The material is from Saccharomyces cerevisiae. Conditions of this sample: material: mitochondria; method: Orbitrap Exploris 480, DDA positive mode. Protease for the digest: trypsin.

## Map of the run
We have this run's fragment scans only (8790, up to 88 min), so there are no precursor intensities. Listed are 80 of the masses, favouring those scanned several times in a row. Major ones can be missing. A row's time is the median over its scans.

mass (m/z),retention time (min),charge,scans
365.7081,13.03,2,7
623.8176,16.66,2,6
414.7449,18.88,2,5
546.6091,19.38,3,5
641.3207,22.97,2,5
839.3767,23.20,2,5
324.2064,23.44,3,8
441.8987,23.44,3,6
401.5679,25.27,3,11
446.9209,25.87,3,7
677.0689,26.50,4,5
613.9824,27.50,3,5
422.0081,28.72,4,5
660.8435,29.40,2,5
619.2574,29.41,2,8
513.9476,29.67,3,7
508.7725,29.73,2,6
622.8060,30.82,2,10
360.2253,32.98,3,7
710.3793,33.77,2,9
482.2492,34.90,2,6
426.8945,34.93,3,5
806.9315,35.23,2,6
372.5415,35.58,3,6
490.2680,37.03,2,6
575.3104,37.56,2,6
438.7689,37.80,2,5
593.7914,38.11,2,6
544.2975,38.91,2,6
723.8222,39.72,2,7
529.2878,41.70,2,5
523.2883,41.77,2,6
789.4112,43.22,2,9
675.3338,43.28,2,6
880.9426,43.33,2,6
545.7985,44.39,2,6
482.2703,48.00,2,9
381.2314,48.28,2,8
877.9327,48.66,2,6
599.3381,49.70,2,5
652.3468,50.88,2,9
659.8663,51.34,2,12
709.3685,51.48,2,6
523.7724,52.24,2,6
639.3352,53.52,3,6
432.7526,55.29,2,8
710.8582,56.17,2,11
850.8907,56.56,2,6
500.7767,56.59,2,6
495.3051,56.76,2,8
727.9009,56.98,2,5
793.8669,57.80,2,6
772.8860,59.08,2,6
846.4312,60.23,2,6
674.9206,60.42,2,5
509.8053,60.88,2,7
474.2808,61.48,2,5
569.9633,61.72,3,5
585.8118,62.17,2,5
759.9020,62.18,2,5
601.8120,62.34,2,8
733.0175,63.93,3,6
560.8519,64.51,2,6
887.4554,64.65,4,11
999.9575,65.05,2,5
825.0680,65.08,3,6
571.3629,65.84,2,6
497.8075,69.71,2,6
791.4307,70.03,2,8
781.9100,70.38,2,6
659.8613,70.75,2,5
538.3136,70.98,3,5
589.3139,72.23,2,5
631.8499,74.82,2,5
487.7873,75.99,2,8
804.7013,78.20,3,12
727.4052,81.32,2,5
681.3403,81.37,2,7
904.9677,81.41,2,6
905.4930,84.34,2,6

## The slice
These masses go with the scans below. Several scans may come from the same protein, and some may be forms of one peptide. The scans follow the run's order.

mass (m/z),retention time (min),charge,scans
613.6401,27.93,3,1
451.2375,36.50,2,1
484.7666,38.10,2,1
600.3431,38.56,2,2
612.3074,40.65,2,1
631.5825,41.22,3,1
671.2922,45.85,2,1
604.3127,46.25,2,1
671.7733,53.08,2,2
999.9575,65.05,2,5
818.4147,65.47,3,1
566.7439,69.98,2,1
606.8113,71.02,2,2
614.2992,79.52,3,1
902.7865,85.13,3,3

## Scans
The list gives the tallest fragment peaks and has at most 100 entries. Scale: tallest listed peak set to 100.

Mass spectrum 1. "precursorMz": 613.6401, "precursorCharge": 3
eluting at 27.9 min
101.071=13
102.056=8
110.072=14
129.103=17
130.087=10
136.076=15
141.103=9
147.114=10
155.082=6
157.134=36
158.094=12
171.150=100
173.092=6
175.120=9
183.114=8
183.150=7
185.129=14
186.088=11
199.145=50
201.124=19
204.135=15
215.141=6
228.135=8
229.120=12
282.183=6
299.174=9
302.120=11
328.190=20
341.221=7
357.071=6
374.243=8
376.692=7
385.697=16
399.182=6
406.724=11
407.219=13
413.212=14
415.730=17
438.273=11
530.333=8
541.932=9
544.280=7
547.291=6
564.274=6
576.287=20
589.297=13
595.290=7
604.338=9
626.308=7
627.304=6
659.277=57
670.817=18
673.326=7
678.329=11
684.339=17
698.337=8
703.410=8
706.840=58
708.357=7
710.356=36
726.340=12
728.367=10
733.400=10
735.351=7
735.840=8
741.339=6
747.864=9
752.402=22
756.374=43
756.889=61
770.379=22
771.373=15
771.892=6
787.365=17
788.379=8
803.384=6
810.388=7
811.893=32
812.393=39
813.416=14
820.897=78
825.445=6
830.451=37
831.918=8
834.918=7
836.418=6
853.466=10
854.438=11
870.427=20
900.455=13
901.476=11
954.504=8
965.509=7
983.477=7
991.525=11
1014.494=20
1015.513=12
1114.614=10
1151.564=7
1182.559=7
Call: VVEVGGFHNLKPC(+45.99)HTR
Assignment confidence: probable
Source protein: Glycerol-3-phosphate dehydrogenase, mitochondrial (GUT2, P32191)
Peak assignments:
ion	m/z
y1	175.120
y5	659.277
y6	787.365
y7	900.455
y8	1014.494
y9	1151.564
y9++	576.287
y11++	678.329
y12++	706.840
y13++	756.374
y14++	820.897
y15++	870.427
b2	199.145
b3	328.190
b8++	413.212
y1-NH3	158.094
y12-NH3++	698.337
y13-NH3++	747.864
y14-H2O++	811.893
y14-NH3++	812.393
a2	171.150
int. VE-CO	201.124
int. NL	228.135
int. VE	229.120
int. FHN	399.182
imm(E)	102.056
imm(H)	110.072

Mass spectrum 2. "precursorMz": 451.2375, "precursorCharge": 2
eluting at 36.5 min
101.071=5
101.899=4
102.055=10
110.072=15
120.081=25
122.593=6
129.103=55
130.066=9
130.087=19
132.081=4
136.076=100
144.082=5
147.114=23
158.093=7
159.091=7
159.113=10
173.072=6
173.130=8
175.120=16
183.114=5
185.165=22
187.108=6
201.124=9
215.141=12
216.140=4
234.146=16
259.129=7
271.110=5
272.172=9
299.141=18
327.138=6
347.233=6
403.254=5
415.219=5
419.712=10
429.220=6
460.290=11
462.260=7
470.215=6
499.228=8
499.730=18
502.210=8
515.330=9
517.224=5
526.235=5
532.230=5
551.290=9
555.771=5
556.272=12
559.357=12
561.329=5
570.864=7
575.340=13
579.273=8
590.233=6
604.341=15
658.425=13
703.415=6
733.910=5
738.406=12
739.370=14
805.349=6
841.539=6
Call: YYIDISK
Assignment confidence: confident
Source protein: Serine/threonine-protein kinase VPS15 (VPS15, P22219)
Peak assignments:
ion	m/z
y1	147.114
y2	234.146
y3	347.233
y4	462.260
y5	575.340
y6	738.406
b2	327.138
y1-H2O	129.103
y1-NH3	130.087
y2-H2O	216.140
a2	299.141
imm(Y)	136.076

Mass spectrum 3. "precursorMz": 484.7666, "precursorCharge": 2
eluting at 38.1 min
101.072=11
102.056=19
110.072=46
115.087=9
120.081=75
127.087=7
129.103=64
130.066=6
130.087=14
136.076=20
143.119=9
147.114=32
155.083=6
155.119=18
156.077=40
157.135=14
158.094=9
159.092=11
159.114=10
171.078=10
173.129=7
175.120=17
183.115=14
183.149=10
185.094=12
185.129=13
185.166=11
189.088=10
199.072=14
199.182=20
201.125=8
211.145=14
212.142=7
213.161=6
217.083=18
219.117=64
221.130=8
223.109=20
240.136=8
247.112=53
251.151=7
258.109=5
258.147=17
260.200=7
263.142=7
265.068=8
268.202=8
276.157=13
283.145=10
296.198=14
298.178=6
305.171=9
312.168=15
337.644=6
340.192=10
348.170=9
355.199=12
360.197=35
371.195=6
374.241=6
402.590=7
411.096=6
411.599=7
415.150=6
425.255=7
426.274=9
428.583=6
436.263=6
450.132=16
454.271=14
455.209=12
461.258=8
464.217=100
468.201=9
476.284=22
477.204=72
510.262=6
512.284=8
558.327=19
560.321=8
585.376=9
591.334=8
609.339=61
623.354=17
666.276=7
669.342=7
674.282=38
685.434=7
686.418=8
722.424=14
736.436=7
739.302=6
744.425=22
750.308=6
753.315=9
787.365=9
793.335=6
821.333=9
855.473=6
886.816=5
Call: M(+15.99)VIPSIGVH
Assignment confidence: confident
Source protein: Glycerol-3-phosphate dehydrogenase, mitochondrial (GUT2, P32191)
Peak assignments:
ion	m/z
y1	156.077
y3	312.168
y4	425.255
y5	512.284
y6	609.339
y6++	305.171
y7	722.424
b2	247.112
b3	360.197
y6-H2O	591.334
b2-CH4SO	183.115
b3-CH4SO	296.198
a2	219.117
int. SIG-H2O	240.136
int. SIG	258.147
int. IPS	298.178
int. PSIG	355.199
int. PSIGV	454.271
imm(H)	110.072

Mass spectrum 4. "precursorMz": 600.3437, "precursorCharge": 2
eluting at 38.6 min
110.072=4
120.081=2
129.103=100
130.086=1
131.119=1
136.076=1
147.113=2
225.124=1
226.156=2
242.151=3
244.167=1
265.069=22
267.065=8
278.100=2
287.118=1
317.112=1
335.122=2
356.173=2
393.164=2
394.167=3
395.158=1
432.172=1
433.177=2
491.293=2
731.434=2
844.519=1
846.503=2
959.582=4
Call: FAHILTELQK
Assignment confidence: probable
Source protein: Protein SEY1 (SEY1, Q99287)
Peak assignments:
ion	m/z
y1	147.113
y6	731.434
y7	844.519
y8++	491.293
b3	356.173
y1-H2O	129.103
y1-NH3	130.086
imm(H)	110.072
imm(F)	120.081

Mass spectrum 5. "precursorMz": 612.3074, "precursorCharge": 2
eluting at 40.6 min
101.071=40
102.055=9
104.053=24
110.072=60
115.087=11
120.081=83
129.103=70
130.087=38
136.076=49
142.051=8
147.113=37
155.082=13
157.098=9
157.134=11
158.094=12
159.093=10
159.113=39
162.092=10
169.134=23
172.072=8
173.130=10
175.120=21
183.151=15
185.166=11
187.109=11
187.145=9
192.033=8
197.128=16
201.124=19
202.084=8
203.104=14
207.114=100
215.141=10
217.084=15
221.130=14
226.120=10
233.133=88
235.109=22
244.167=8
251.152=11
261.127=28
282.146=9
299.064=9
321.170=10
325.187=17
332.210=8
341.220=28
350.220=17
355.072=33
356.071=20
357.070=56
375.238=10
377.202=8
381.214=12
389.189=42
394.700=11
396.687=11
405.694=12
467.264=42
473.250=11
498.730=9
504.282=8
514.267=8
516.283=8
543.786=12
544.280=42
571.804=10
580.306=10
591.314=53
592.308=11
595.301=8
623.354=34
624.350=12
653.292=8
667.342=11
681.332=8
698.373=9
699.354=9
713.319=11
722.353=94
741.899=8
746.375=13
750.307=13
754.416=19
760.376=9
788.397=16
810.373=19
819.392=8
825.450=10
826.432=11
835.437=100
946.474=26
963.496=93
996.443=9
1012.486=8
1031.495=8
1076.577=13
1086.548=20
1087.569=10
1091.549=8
Call: M(+15.99)LQLMSETVR
Assignment confidence: confident
Source protein: Mitochondrial-processing peptidase subunit alpha (MAS2, P11914)
Peak assignments:
ion	m/z
y1	175.120
y3	375.238
y4	504.282
y5	591.314
y6	722.353
y7	835.437
y8	963.496
y9	1076.577
b2	261.127
b3	389.189
y1-NH3	158.094
y8-NH3	946.474
y8-H2O++	473.250
b2-CH4SO	197.128
b3-CH4SO	325.187
b9-H2O	1031.495
a2	233.133
imm(Q)	101.071
imm(E)	102.055
imm(M)	104.053

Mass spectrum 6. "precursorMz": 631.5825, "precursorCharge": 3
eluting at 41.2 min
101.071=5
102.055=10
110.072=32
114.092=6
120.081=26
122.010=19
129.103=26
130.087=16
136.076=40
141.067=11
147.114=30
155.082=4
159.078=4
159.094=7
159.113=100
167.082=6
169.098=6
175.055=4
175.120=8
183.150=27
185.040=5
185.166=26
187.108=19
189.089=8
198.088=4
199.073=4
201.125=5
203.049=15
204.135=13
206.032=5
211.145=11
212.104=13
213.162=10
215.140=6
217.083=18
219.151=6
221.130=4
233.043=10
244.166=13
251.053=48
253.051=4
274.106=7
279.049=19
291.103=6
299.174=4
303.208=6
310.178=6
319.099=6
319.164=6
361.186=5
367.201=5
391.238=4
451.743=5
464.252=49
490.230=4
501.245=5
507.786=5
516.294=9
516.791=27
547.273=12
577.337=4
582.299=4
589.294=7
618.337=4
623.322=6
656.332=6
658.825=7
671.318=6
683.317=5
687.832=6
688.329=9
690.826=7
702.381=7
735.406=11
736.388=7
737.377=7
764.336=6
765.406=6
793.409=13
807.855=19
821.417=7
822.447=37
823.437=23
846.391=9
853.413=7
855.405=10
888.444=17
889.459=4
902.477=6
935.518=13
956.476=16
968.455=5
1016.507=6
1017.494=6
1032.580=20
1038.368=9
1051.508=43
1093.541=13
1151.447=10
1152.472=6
Call: C(+45.99)ESGEC(+45.99)VHYSEIPGYK
Assignment confidence: confident
Source protein: Probable ATP-dependent permease (ADP1, P25371)
Peak assignments:
ion	m/z
y1	147.114
y2	310.178
y3	367.201
y4	464.252
y5	577.337
y7	793.409
y8	956.476
y9	1093.541
y9++	547.273
y13++	764.336
y14++	807.855
b2	279.049
y1-H2O	129.103
y1-NH3	130.087
a1	122.010
a2	251.053
int. ESG	274.106
imm(E)	102.055
imm(H)	110.072
imm(Y)	136.076
Probable co-eluting peptide: VIYGELVEGER, 2+, precursor 632.33. Ions: y1 175.120, b2 213.162, y3 361.186, y4 490.230, y5 589.294, y6 702.381, y8 888.444, y9 1051.508

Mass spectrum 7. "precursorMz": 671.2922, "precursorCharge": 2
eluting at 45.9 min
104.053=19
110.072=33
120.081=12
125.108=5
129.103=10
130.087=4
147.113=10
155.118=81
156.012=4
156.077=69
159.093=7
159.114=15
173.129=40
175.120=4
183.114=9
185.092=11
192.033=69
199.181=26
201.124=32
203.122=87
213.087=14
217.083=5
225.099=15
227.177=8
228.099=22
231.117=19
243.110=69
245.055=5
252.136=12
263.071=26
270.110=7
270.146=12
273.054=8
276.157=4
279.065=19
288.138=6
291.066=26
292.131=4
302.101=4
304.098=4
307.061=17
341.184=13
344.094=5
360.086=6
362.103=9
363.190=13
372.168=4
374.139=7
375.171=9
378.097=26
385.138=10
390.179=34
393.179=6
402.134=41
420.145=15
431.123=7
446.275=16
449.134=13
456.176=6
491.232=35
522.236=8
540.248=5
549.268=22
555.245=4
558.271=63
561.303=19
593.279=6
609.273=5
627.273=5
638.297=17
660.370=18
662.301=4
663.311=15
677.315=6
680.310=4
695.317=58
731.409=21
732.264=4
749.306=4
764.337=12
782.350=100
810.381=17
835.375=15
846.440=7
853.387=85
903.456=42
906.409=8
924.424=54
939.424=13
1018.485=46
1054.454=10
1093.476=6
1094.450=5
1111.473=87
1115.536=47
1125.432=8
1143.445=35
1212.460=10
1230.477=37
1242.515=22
Call: VMGDEFNWSEK
Assignment confidence: confident
Source protein: Glycerol-3-phosphate dehydrogenase, mitochondrial (GUT2, P32191)
Peak assignments:
ion	m/z
y1	147.113
y2	276.157
y3	363.190
y4	549.268
y5	663.311
y6	810.381
y7	939.424
y8	1054.454
y9	1111.473
y10	1242.515
b2	231.117
b3	288.138
y1-H2O	129.103
y1-NH3	130.087
y9-NH3	1094.450
a2	203.122
imm(M)	104.053
imm(F)	120.081
imm(W)	159.093

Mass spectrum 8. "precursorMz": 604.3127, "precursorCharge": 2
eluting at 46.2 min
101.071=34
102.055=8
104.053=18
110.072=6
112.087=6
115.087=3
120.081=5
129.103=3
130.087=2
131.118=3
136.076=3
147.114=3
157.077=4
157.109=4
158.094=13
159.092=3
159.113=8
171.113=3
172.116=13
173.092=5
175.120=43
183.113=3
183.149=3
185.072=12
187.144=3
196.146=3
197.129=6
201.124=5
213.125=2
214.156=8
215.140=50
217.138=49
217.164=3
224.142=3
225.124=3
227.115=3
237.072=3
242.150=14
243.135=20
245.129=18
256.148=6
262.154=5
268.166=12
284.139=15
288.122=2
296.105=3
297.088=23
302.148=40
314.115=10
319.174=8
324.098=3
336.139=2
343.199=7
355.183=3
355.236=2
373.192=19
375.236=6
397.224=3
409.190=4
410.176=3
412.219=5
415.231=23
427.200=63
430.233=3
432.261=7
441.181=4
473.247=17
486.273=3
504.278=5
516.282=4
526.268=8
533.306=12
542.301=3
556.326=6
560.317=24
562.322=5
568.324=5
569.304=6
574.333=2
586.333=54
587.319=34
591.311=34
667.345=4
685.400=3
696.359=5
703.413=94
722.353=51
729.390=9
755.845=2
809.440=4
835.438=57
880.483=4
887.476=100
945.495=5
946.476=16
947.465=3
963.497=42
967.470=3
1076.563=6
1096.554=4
Against scan 5, the neutral mass is about 15.99 Da lighter. The peaks in common include scan 5's y1, y3, y4, y5, y6, y7 and y8. Moved by the same mass: that scan's b3 to 373.192.
Call: MLQLMSETVR
Assignment confidence: confident
Source protein: Mitochondrial-processing peptidase subunit alpha (MAS2, P11914)
Peak assignments:
ion	m/z
y1	175.120
y3	375.236
y4	504.278
y5	591.311
y6	722.353
y7	835.438
y8	963.497
b3	373.192
b4	486.273
y1-H2O	157.109
y1-NH3	158.094
y8-NH3	946.476
y8-H2O++	473.247
b3-H2O	355.183
a2	217.138
int. LQL	355.236
imm(Q)	101.071
imm(E)	102.055
imm(M)	104.053
imm(R-NH3)	112.087

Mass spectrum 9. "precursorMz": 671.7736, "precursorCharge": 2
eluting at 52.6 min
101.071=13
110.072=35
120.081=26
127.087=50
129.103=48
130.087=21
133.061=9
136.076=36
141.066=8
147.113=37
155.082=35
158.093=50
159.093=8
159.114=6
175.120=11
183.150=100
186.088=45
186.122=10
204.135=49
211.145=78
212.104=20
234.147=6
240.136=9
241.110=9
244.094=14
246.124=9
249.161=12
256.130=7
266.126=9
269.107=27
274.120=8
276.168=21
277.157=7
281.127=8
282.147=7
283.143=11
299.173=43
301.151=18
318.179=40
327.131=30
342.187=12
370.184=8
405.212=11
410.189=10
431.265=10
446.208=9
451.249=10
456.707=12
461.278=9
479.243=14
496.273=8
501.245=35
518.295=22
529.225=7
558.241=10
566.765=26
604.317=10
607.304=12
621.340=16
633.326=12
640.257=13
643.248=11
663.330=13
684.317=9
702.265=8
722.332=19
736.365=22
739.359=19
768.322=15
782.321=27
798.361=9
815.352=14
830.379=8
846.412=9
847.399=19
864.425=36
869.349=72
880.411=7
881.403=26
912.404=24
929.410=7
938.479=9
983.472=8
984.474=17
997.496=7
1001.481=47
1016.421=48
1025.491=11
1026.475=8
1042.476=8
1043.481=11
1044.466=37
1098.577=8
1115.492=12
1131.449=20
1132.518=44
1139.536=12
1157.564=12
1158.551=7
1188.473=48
Call: GPGDFSC(+45.99)DLETR
Assignment confidence: confident
Source protein: Probable ATP-dependent permease (ADP1, P25371)
Peak assignments:
ion	m/z
y1	175.120
y2	276.168
y3	405.212
y4	518.295
y5	633.326
y6	782.321
y7	869.349
y8	1016.421
y9	1131.449
y10	1188.473
b2	155.082
b3	212.104
b4	327.131
y1-NH3	158.093
a2	127.087
imm(F)	120.081

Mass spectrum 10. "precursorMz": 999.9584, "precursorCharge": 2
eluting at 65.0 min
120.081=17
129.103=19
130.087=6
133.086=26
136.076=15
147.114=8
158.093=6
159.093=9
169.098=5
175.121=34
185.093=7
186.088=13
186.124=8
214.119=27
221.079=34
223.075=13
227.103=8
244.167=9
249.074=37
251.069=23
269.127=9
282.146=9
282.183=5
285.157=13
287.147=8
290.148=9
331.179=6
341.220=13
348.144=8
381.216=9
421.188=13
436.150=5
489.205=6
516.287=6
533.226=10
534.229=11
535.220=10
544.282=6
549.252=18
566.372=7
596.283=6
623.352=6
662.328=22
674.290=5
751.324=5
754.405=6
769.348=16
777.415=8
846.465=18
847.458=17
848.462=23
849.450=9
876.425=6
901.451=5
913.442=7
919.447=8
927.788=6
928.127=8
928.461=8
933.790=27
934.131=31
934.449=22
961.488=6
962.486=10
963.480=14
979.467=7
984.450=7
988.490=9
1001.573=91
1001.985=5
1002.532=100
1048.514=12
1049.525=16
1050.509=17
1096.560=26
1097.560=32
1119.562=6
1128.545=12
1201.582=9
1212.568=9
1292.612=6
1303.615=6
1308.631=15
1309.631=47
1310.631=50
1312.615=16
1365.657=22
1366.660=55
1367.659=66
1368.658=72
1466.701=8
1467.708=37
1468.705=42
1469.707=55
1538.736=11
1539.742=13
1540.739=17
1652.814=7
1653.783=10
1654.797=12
Call: C(+45.99)VVNATGPYSDAILQMDR
Assignment confidence: confident
Source protein: Glycerol-3-phosphate dehydrogenase, mitochondrial (GUT2, P32191)
Peak assignments:
ion	m/z
y1	175.121
y2	290.148
y3	421.188
y4	549.252
y5	662.328
y7	846.465
y8	961.488
y9	1048.514
y11	1308.631
y12	1365.657
y13	1466.701
b2	249.074
b3	348.144
b5	533.226
y1-NH3	158.093
a2	221.079
imm(Y)	136.076

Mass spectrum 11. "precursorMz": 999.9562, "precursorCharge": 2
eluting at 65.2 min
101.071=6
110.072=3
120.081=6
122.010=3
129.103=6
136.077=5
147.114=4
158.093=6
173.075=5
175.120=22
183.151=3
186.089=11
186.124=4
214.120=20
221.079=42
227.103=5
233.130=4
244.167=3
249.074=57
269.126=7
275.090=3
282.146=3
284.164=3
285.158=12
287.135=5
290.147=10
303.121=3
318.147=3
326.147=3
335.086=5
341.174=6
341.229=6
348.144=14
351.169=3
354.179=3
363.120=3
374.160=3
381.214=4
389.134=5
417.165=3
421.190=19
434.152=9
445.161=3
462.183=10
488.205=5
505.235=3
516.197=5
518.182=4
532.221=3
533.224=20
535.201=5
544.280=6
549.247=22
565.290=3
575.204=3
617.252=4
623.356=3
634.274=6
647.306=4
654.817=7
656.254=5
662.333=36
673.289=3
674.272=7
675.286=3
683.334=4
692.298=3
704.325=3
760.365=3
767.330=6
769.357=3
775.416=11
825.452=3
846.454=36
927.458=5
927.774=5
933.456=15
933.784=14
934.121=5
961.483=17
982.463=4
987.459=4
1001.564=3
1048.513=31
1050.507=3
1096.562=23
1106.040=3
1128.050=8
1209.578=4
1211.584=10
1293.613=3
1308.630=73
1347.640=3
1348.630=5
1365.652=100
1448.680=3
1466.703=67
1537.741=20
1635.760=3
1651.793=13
The same precursor as scan 10 and at about the same time. Shared peaks include scan 10's y4, y5, y7, y8, y9, y11, y12 and y13.
Call: C(+45.99)VVNATGPYSDAILQMDR
Assignment confidence: confident
Source protein: Glycerol-3-phosphate dehydrogenase, mitochondrial (GUT2, P32191)
Peak assignments:
ion	m/z
y1	175.120
y2	290.147
y3	421.190
y4	549.247
y5	662.333
y6	775.416
y7	846.454
y8	961.483
y9	1048.513
y10	1211.584
y11	1308.630
y11++	654.817
y12	1365.652
y12++	683.334
y13	1466.703
y14	1537.741
y15	1651.793
b2	249.074
b3	348.144
b4	462.183
b5	533.224
b6	634.274
y1-NH3	158.093
y4-NH3	532.221
y12-H2O	1347.640
y12-NH3	1348.630
y13-H2O	1448.680
y14-H2O++	760.365
b4-NH3	445.161
b5-NH3	516.197
b6-NH3	617.252
b7-H2O	673.289
b7-NH3	674.272
a1	122.010
a2	221.079
int. NA	186.089
int. VN-CO	186.124
int. VN	214.120
int. NAT-H2O	269.126
int. VNA	285.158
int. NAT	287.135
int. GPY	318.147
int. PYSDAI	647.306
imm(Q)	101.071
imm(Y)	136.077

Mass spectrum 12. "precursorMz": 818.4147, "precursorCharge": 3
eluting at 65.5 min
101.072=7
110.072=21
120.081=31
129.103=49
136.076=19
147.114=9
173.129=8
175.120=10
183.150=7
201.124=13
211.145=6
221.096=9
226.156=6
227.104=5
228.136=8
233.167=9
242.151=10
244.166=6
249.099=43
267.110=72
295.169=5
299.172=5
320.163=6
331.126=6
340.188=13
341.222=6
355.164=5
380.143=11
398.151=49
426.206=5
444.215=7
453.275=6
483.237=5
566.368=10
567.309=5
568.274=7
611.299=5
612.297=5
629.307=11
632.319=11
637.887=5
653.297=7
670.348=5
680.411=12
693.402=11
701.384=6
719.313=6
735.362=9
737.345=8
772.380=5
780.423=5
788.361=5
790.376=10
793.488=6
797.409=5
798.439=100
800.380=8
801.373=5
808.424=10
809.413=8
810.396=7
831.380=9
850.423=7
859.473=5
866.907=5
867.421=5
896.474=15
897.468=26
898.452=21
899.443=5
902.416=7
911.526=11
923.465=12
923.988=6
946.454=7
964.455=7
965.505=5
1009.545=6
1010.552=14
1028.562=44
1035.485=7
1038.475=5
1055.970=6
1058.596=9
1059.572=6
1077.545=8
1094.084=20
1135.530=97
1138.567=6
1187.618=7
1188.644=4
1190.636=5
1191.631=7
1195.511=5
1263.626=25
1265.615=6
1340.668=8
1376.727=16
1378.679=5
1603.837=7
Call: EHMPIEINLLKPDDDELYLR
Assignment confidence: confident
Source protein: [Pyruvate dehydrogenase (acetyl-transferring)] kinase 1, mitochondrial (PKP1, P40530)
Peak assignments:
ion	m/z
y1	175.120
y5	693.402
y6	808.424
y7	923.465
y8	1038.475
y9	1135.530
y9++	568.274
y10	1263.626
y10++	632.319
y11	1376.727
y13	1603.837
y17++	1028.562
y18++	1094.084
b2	267.110
b3	398.151
b6	737.345
b7	850.423
b8	964.455
b9	1077.545
b10	1190.636
b2-H2O	249.099
b3-H2O	380.143
b6-H2O	719.313
b8-H2O	946.454
int. PI-CO	183.150
int. PI	211.145
int. KP	226.156
int. IN	228.136
int. PIE	340.188
int. INL	341.222
int. PIEI	453.275
imm(H)	110.072
imm(Y)	136.076
b10 isotope	1191.631

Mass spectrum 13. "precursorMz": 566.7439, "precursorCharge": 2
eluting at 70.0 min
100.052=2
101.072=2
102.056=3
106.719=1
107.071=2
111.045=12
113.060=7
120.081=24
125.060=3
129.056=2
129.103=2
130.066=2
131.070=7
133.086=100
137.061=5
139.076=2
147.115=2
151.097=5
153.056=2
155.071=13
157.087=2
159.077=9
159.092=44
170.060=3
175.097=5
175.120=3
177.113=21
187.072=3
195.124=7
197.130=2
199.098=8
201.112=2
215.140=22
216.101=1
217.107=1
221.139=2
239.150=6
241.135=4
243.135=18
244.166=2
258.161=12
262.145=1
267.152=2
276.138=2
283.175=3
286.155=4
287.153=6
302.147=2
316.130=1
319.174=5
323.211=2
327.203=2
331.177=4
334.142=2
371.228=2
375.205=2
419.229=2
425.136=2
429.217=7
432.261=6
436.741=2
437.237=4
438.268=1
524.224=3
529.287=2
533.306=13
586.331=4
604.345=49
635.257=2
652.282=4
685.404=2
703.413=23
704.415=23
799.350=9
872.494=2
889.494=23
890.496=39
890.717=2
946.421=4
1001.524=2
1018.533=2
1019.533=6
Call: DAFFQC(+45.99)LDK
Assignment confidence: probable
Source protein: Cytochrome c oxidase assembly factor 6 (COA6, Q3E846)
Peak assignments:
ion	m/z
y1	147.115
y2	262.145
y4	524.224
y5	652.282
y6	799.350
y7	946.421
b2	187.072
b3	334.142
y1-H2O	129.103
y5-NH3	635.257
b3-H2O	316.130
a2	159.077
imm(Q)	101.072
imm(F)	120.081

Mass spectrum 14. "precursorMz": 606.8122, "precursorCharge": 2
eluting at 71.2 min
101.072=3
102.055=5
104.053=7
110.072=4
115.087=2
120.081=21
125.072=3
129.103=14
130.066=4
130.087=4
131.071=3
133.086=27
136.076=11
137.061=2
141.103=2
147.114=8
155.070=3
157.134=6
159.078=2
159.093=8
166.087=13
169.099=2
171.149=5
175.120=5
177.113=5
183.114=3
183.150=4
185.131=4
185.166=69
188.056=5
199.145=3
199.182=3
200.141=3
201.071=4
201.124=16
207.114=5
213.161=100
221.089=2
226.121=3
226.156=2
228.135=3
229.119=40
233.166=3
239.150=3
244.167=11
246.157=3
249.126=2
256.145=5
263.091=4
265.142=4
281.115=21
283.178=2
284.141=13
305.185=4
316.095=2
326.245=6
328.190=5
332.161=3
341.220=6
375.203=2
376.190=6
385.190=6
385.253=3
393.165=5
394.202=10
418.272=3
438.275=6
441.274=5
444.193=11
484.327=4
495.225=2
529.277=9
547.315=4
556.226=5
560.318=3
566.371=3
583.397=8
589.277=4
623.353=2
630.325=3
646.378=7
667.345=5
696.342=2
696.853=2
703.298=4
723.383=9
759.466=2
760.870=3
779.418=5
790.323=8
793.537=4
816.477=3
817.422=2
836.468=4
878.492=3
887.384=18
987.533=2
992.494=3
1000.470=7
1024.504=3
Call: IVLPSFYC(+45.99)PK
Assignment confidence: confident
Source protein: Glycerol-3-phosphate dehydrogenase, mitochondrial (GUT2, P32191)
Peak assignments:
ion	m/z
y1	147.114
y2	244.167
y3	393.165
y4	556.226
y5	703.298
y6	790.323
y7	887.384
y7++	444.193
y8	1000.470
b2	213.161
b3	326.245
y1-H2O	129.103
y1-NH3	130.087
y2-H2O	226.156
a2	185.166
int. PSF	332.161
int. PSFY	495.225
imm(F)	120.081
imm(Y)	136.076

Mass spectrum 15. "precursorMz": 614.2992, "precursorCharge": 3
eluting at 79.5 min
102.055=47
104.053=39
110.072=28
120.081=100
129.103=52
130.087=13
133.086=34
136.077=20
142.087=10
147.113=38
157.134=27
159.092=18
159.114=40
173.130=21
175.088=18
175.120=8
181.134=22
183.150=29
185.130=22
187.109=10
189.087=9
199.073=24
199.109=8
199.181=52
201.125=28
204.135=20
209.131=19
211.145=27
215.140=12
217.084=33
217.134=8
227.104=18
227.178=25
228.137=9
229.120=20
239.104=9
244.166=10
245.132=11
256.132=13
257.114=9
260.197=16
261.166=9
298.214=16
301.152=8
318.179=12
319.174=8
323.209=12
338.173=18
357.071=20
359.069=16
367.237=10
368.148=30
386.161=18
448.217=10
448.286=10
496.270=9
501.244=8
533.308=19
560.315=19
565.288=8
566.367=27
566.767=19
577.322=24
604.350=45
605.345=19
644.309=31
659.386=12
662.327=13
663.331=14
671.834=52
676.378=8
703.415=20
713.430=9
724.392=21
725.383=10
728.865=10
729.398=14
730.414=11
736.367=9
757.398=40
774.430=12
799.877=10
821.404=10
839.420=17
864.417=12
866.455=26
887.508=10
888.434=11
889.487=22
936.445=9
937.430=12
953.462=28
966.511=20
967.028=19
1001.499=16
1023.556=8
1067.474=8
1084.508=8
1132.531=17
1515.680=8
Call: KVWDDIMNDFESTIK
Assignment confidence: confident
Source protein: Protein SEY1 (SEY1, Q99287)
Peak assignments:
ion	m/z
y1	147.113
y2	260.197
y5	577.322
y6	724.392
y7	839.420
y8	953.462
y9	1084.508
b5	644.309
b6	757.398
b7	888.434
y1-H2O	129.103
y1-NH3	130.087
y7-H2O	821.404
y8-NH3	936.445
y9-NH3	1067.474
b2-NH3	211.145
a6	729.398
imm(E)	102.055
imm(M)	104.053
imm(F)	120.081
imm(W)	159.092

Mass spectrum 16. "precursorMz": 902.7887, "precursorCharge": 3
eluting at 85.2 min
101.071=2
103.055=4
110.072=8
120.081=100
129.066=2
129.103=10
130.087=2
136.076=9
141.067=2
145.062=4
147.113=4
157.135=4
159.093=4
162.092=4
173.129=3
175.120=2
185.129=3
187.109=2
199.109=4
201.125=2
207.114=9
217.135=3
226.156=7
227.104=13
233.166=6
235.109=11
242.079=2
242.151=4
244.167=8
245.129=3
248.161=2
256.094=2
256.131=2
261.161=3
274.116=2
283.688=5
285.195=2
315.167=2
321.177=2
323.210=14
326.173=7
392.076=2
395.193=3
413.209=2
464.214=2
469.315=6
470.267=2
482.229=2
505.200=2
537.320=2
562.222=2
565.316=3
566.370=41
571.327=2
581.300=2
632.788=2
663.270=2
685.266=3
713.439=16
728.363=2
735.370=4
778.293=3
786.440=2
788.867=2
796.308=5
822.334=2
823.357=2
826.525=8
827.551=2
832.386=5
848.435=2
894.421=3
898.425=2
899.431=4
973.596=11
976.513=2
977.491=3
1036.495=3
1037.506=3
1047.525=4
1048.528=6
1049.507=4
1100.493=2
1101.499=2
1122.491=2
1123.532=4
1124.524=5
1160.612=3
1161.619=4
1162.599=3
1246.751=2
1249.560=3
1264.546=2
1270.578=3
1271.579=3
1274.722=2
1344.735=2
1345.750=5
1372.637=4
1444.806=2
Call: LAGAEEWTQNYVALLAQNYHLSSK
Assignment confidence: probable
Source protein: Glycerol-3-phosphate dehydrogenase, mitochondrial (GUT2, P32191)
Peak assignments:
ion	m/z
y1	147.113
y3	321.177
y5	571.327
y7	848.435
y9	1047.525
y10	1160.612
y12	1344.735
b2	185.129
b3	242.151
y1-H2O	129.103
y1-NH3	130.087
a2	157.135
imm(Q)	101.071
imm(H)	110.072
imm(Y)	136.076
imm(W)	159.093
y10 isotope	1161.619

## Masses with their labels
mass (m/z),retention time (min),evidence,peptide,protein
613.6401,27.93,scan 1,VVEVGGFHNLKPC(+45.99)HTR,GUT2
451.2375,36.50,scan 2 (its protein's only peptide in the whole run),YYIDISK,VPS15 (rests on one peptide)
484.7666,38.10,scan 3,M(+15.99)VIPSIGVH,GUT2
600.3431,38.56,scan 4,FAHILTELQK,SEY1
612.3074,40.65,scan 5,M(+15.99)LQLMSETVR,MAS2
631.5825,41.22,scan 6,C(+45.99)ESGEC(+45.99)VHYSEIPGYK,ADP1
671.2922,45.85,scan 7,VMGDEFNWSEK,GUT2
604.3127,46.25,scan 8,MLQLMSETVR,MAS2
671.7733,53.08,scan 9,GPGDFSC(+45.99)DLETR,ADP1
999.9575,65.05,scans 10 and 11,C(+45.99)VVNATGPYSDAILQMDR,GUT2
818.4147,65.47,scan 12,EHMPIEINLLKPDDDELYLR,PKP1
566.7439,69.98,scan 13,DAFFQC(+45.99)LDK,COA6
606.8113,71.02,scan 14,IVLPSFYC(+45.99)PK,GUT2
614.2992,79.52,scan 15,KVWDDIMNDFESTIK,SEY1
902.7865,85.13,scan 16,LAGAEEWTQNYVALLAQNYHLSSK,GUT2

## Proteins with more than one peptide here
- Scans 1, 3, 7, 10, 11, 14 and 16: 6 peptides of Glycerol-3-phosphate dehydrogenase, mitochondrial (GUT2, P32191). These scans cover residues 279-296, 326-344, 476-491, 495-518 and 621-631 of its 649 residues.
- Scans 4 and 15: 2 peptides of Protein SEY1 (SEY1, Q99287). These scans cover residues 490-504 and 644-653 of its 776 residues.
- Scans 6 and 9: 2 peptides of Probable ATP-dependent permease (ADP1, P25371). These scans cover residues 259-270 and 296-311 of its 1049 residues.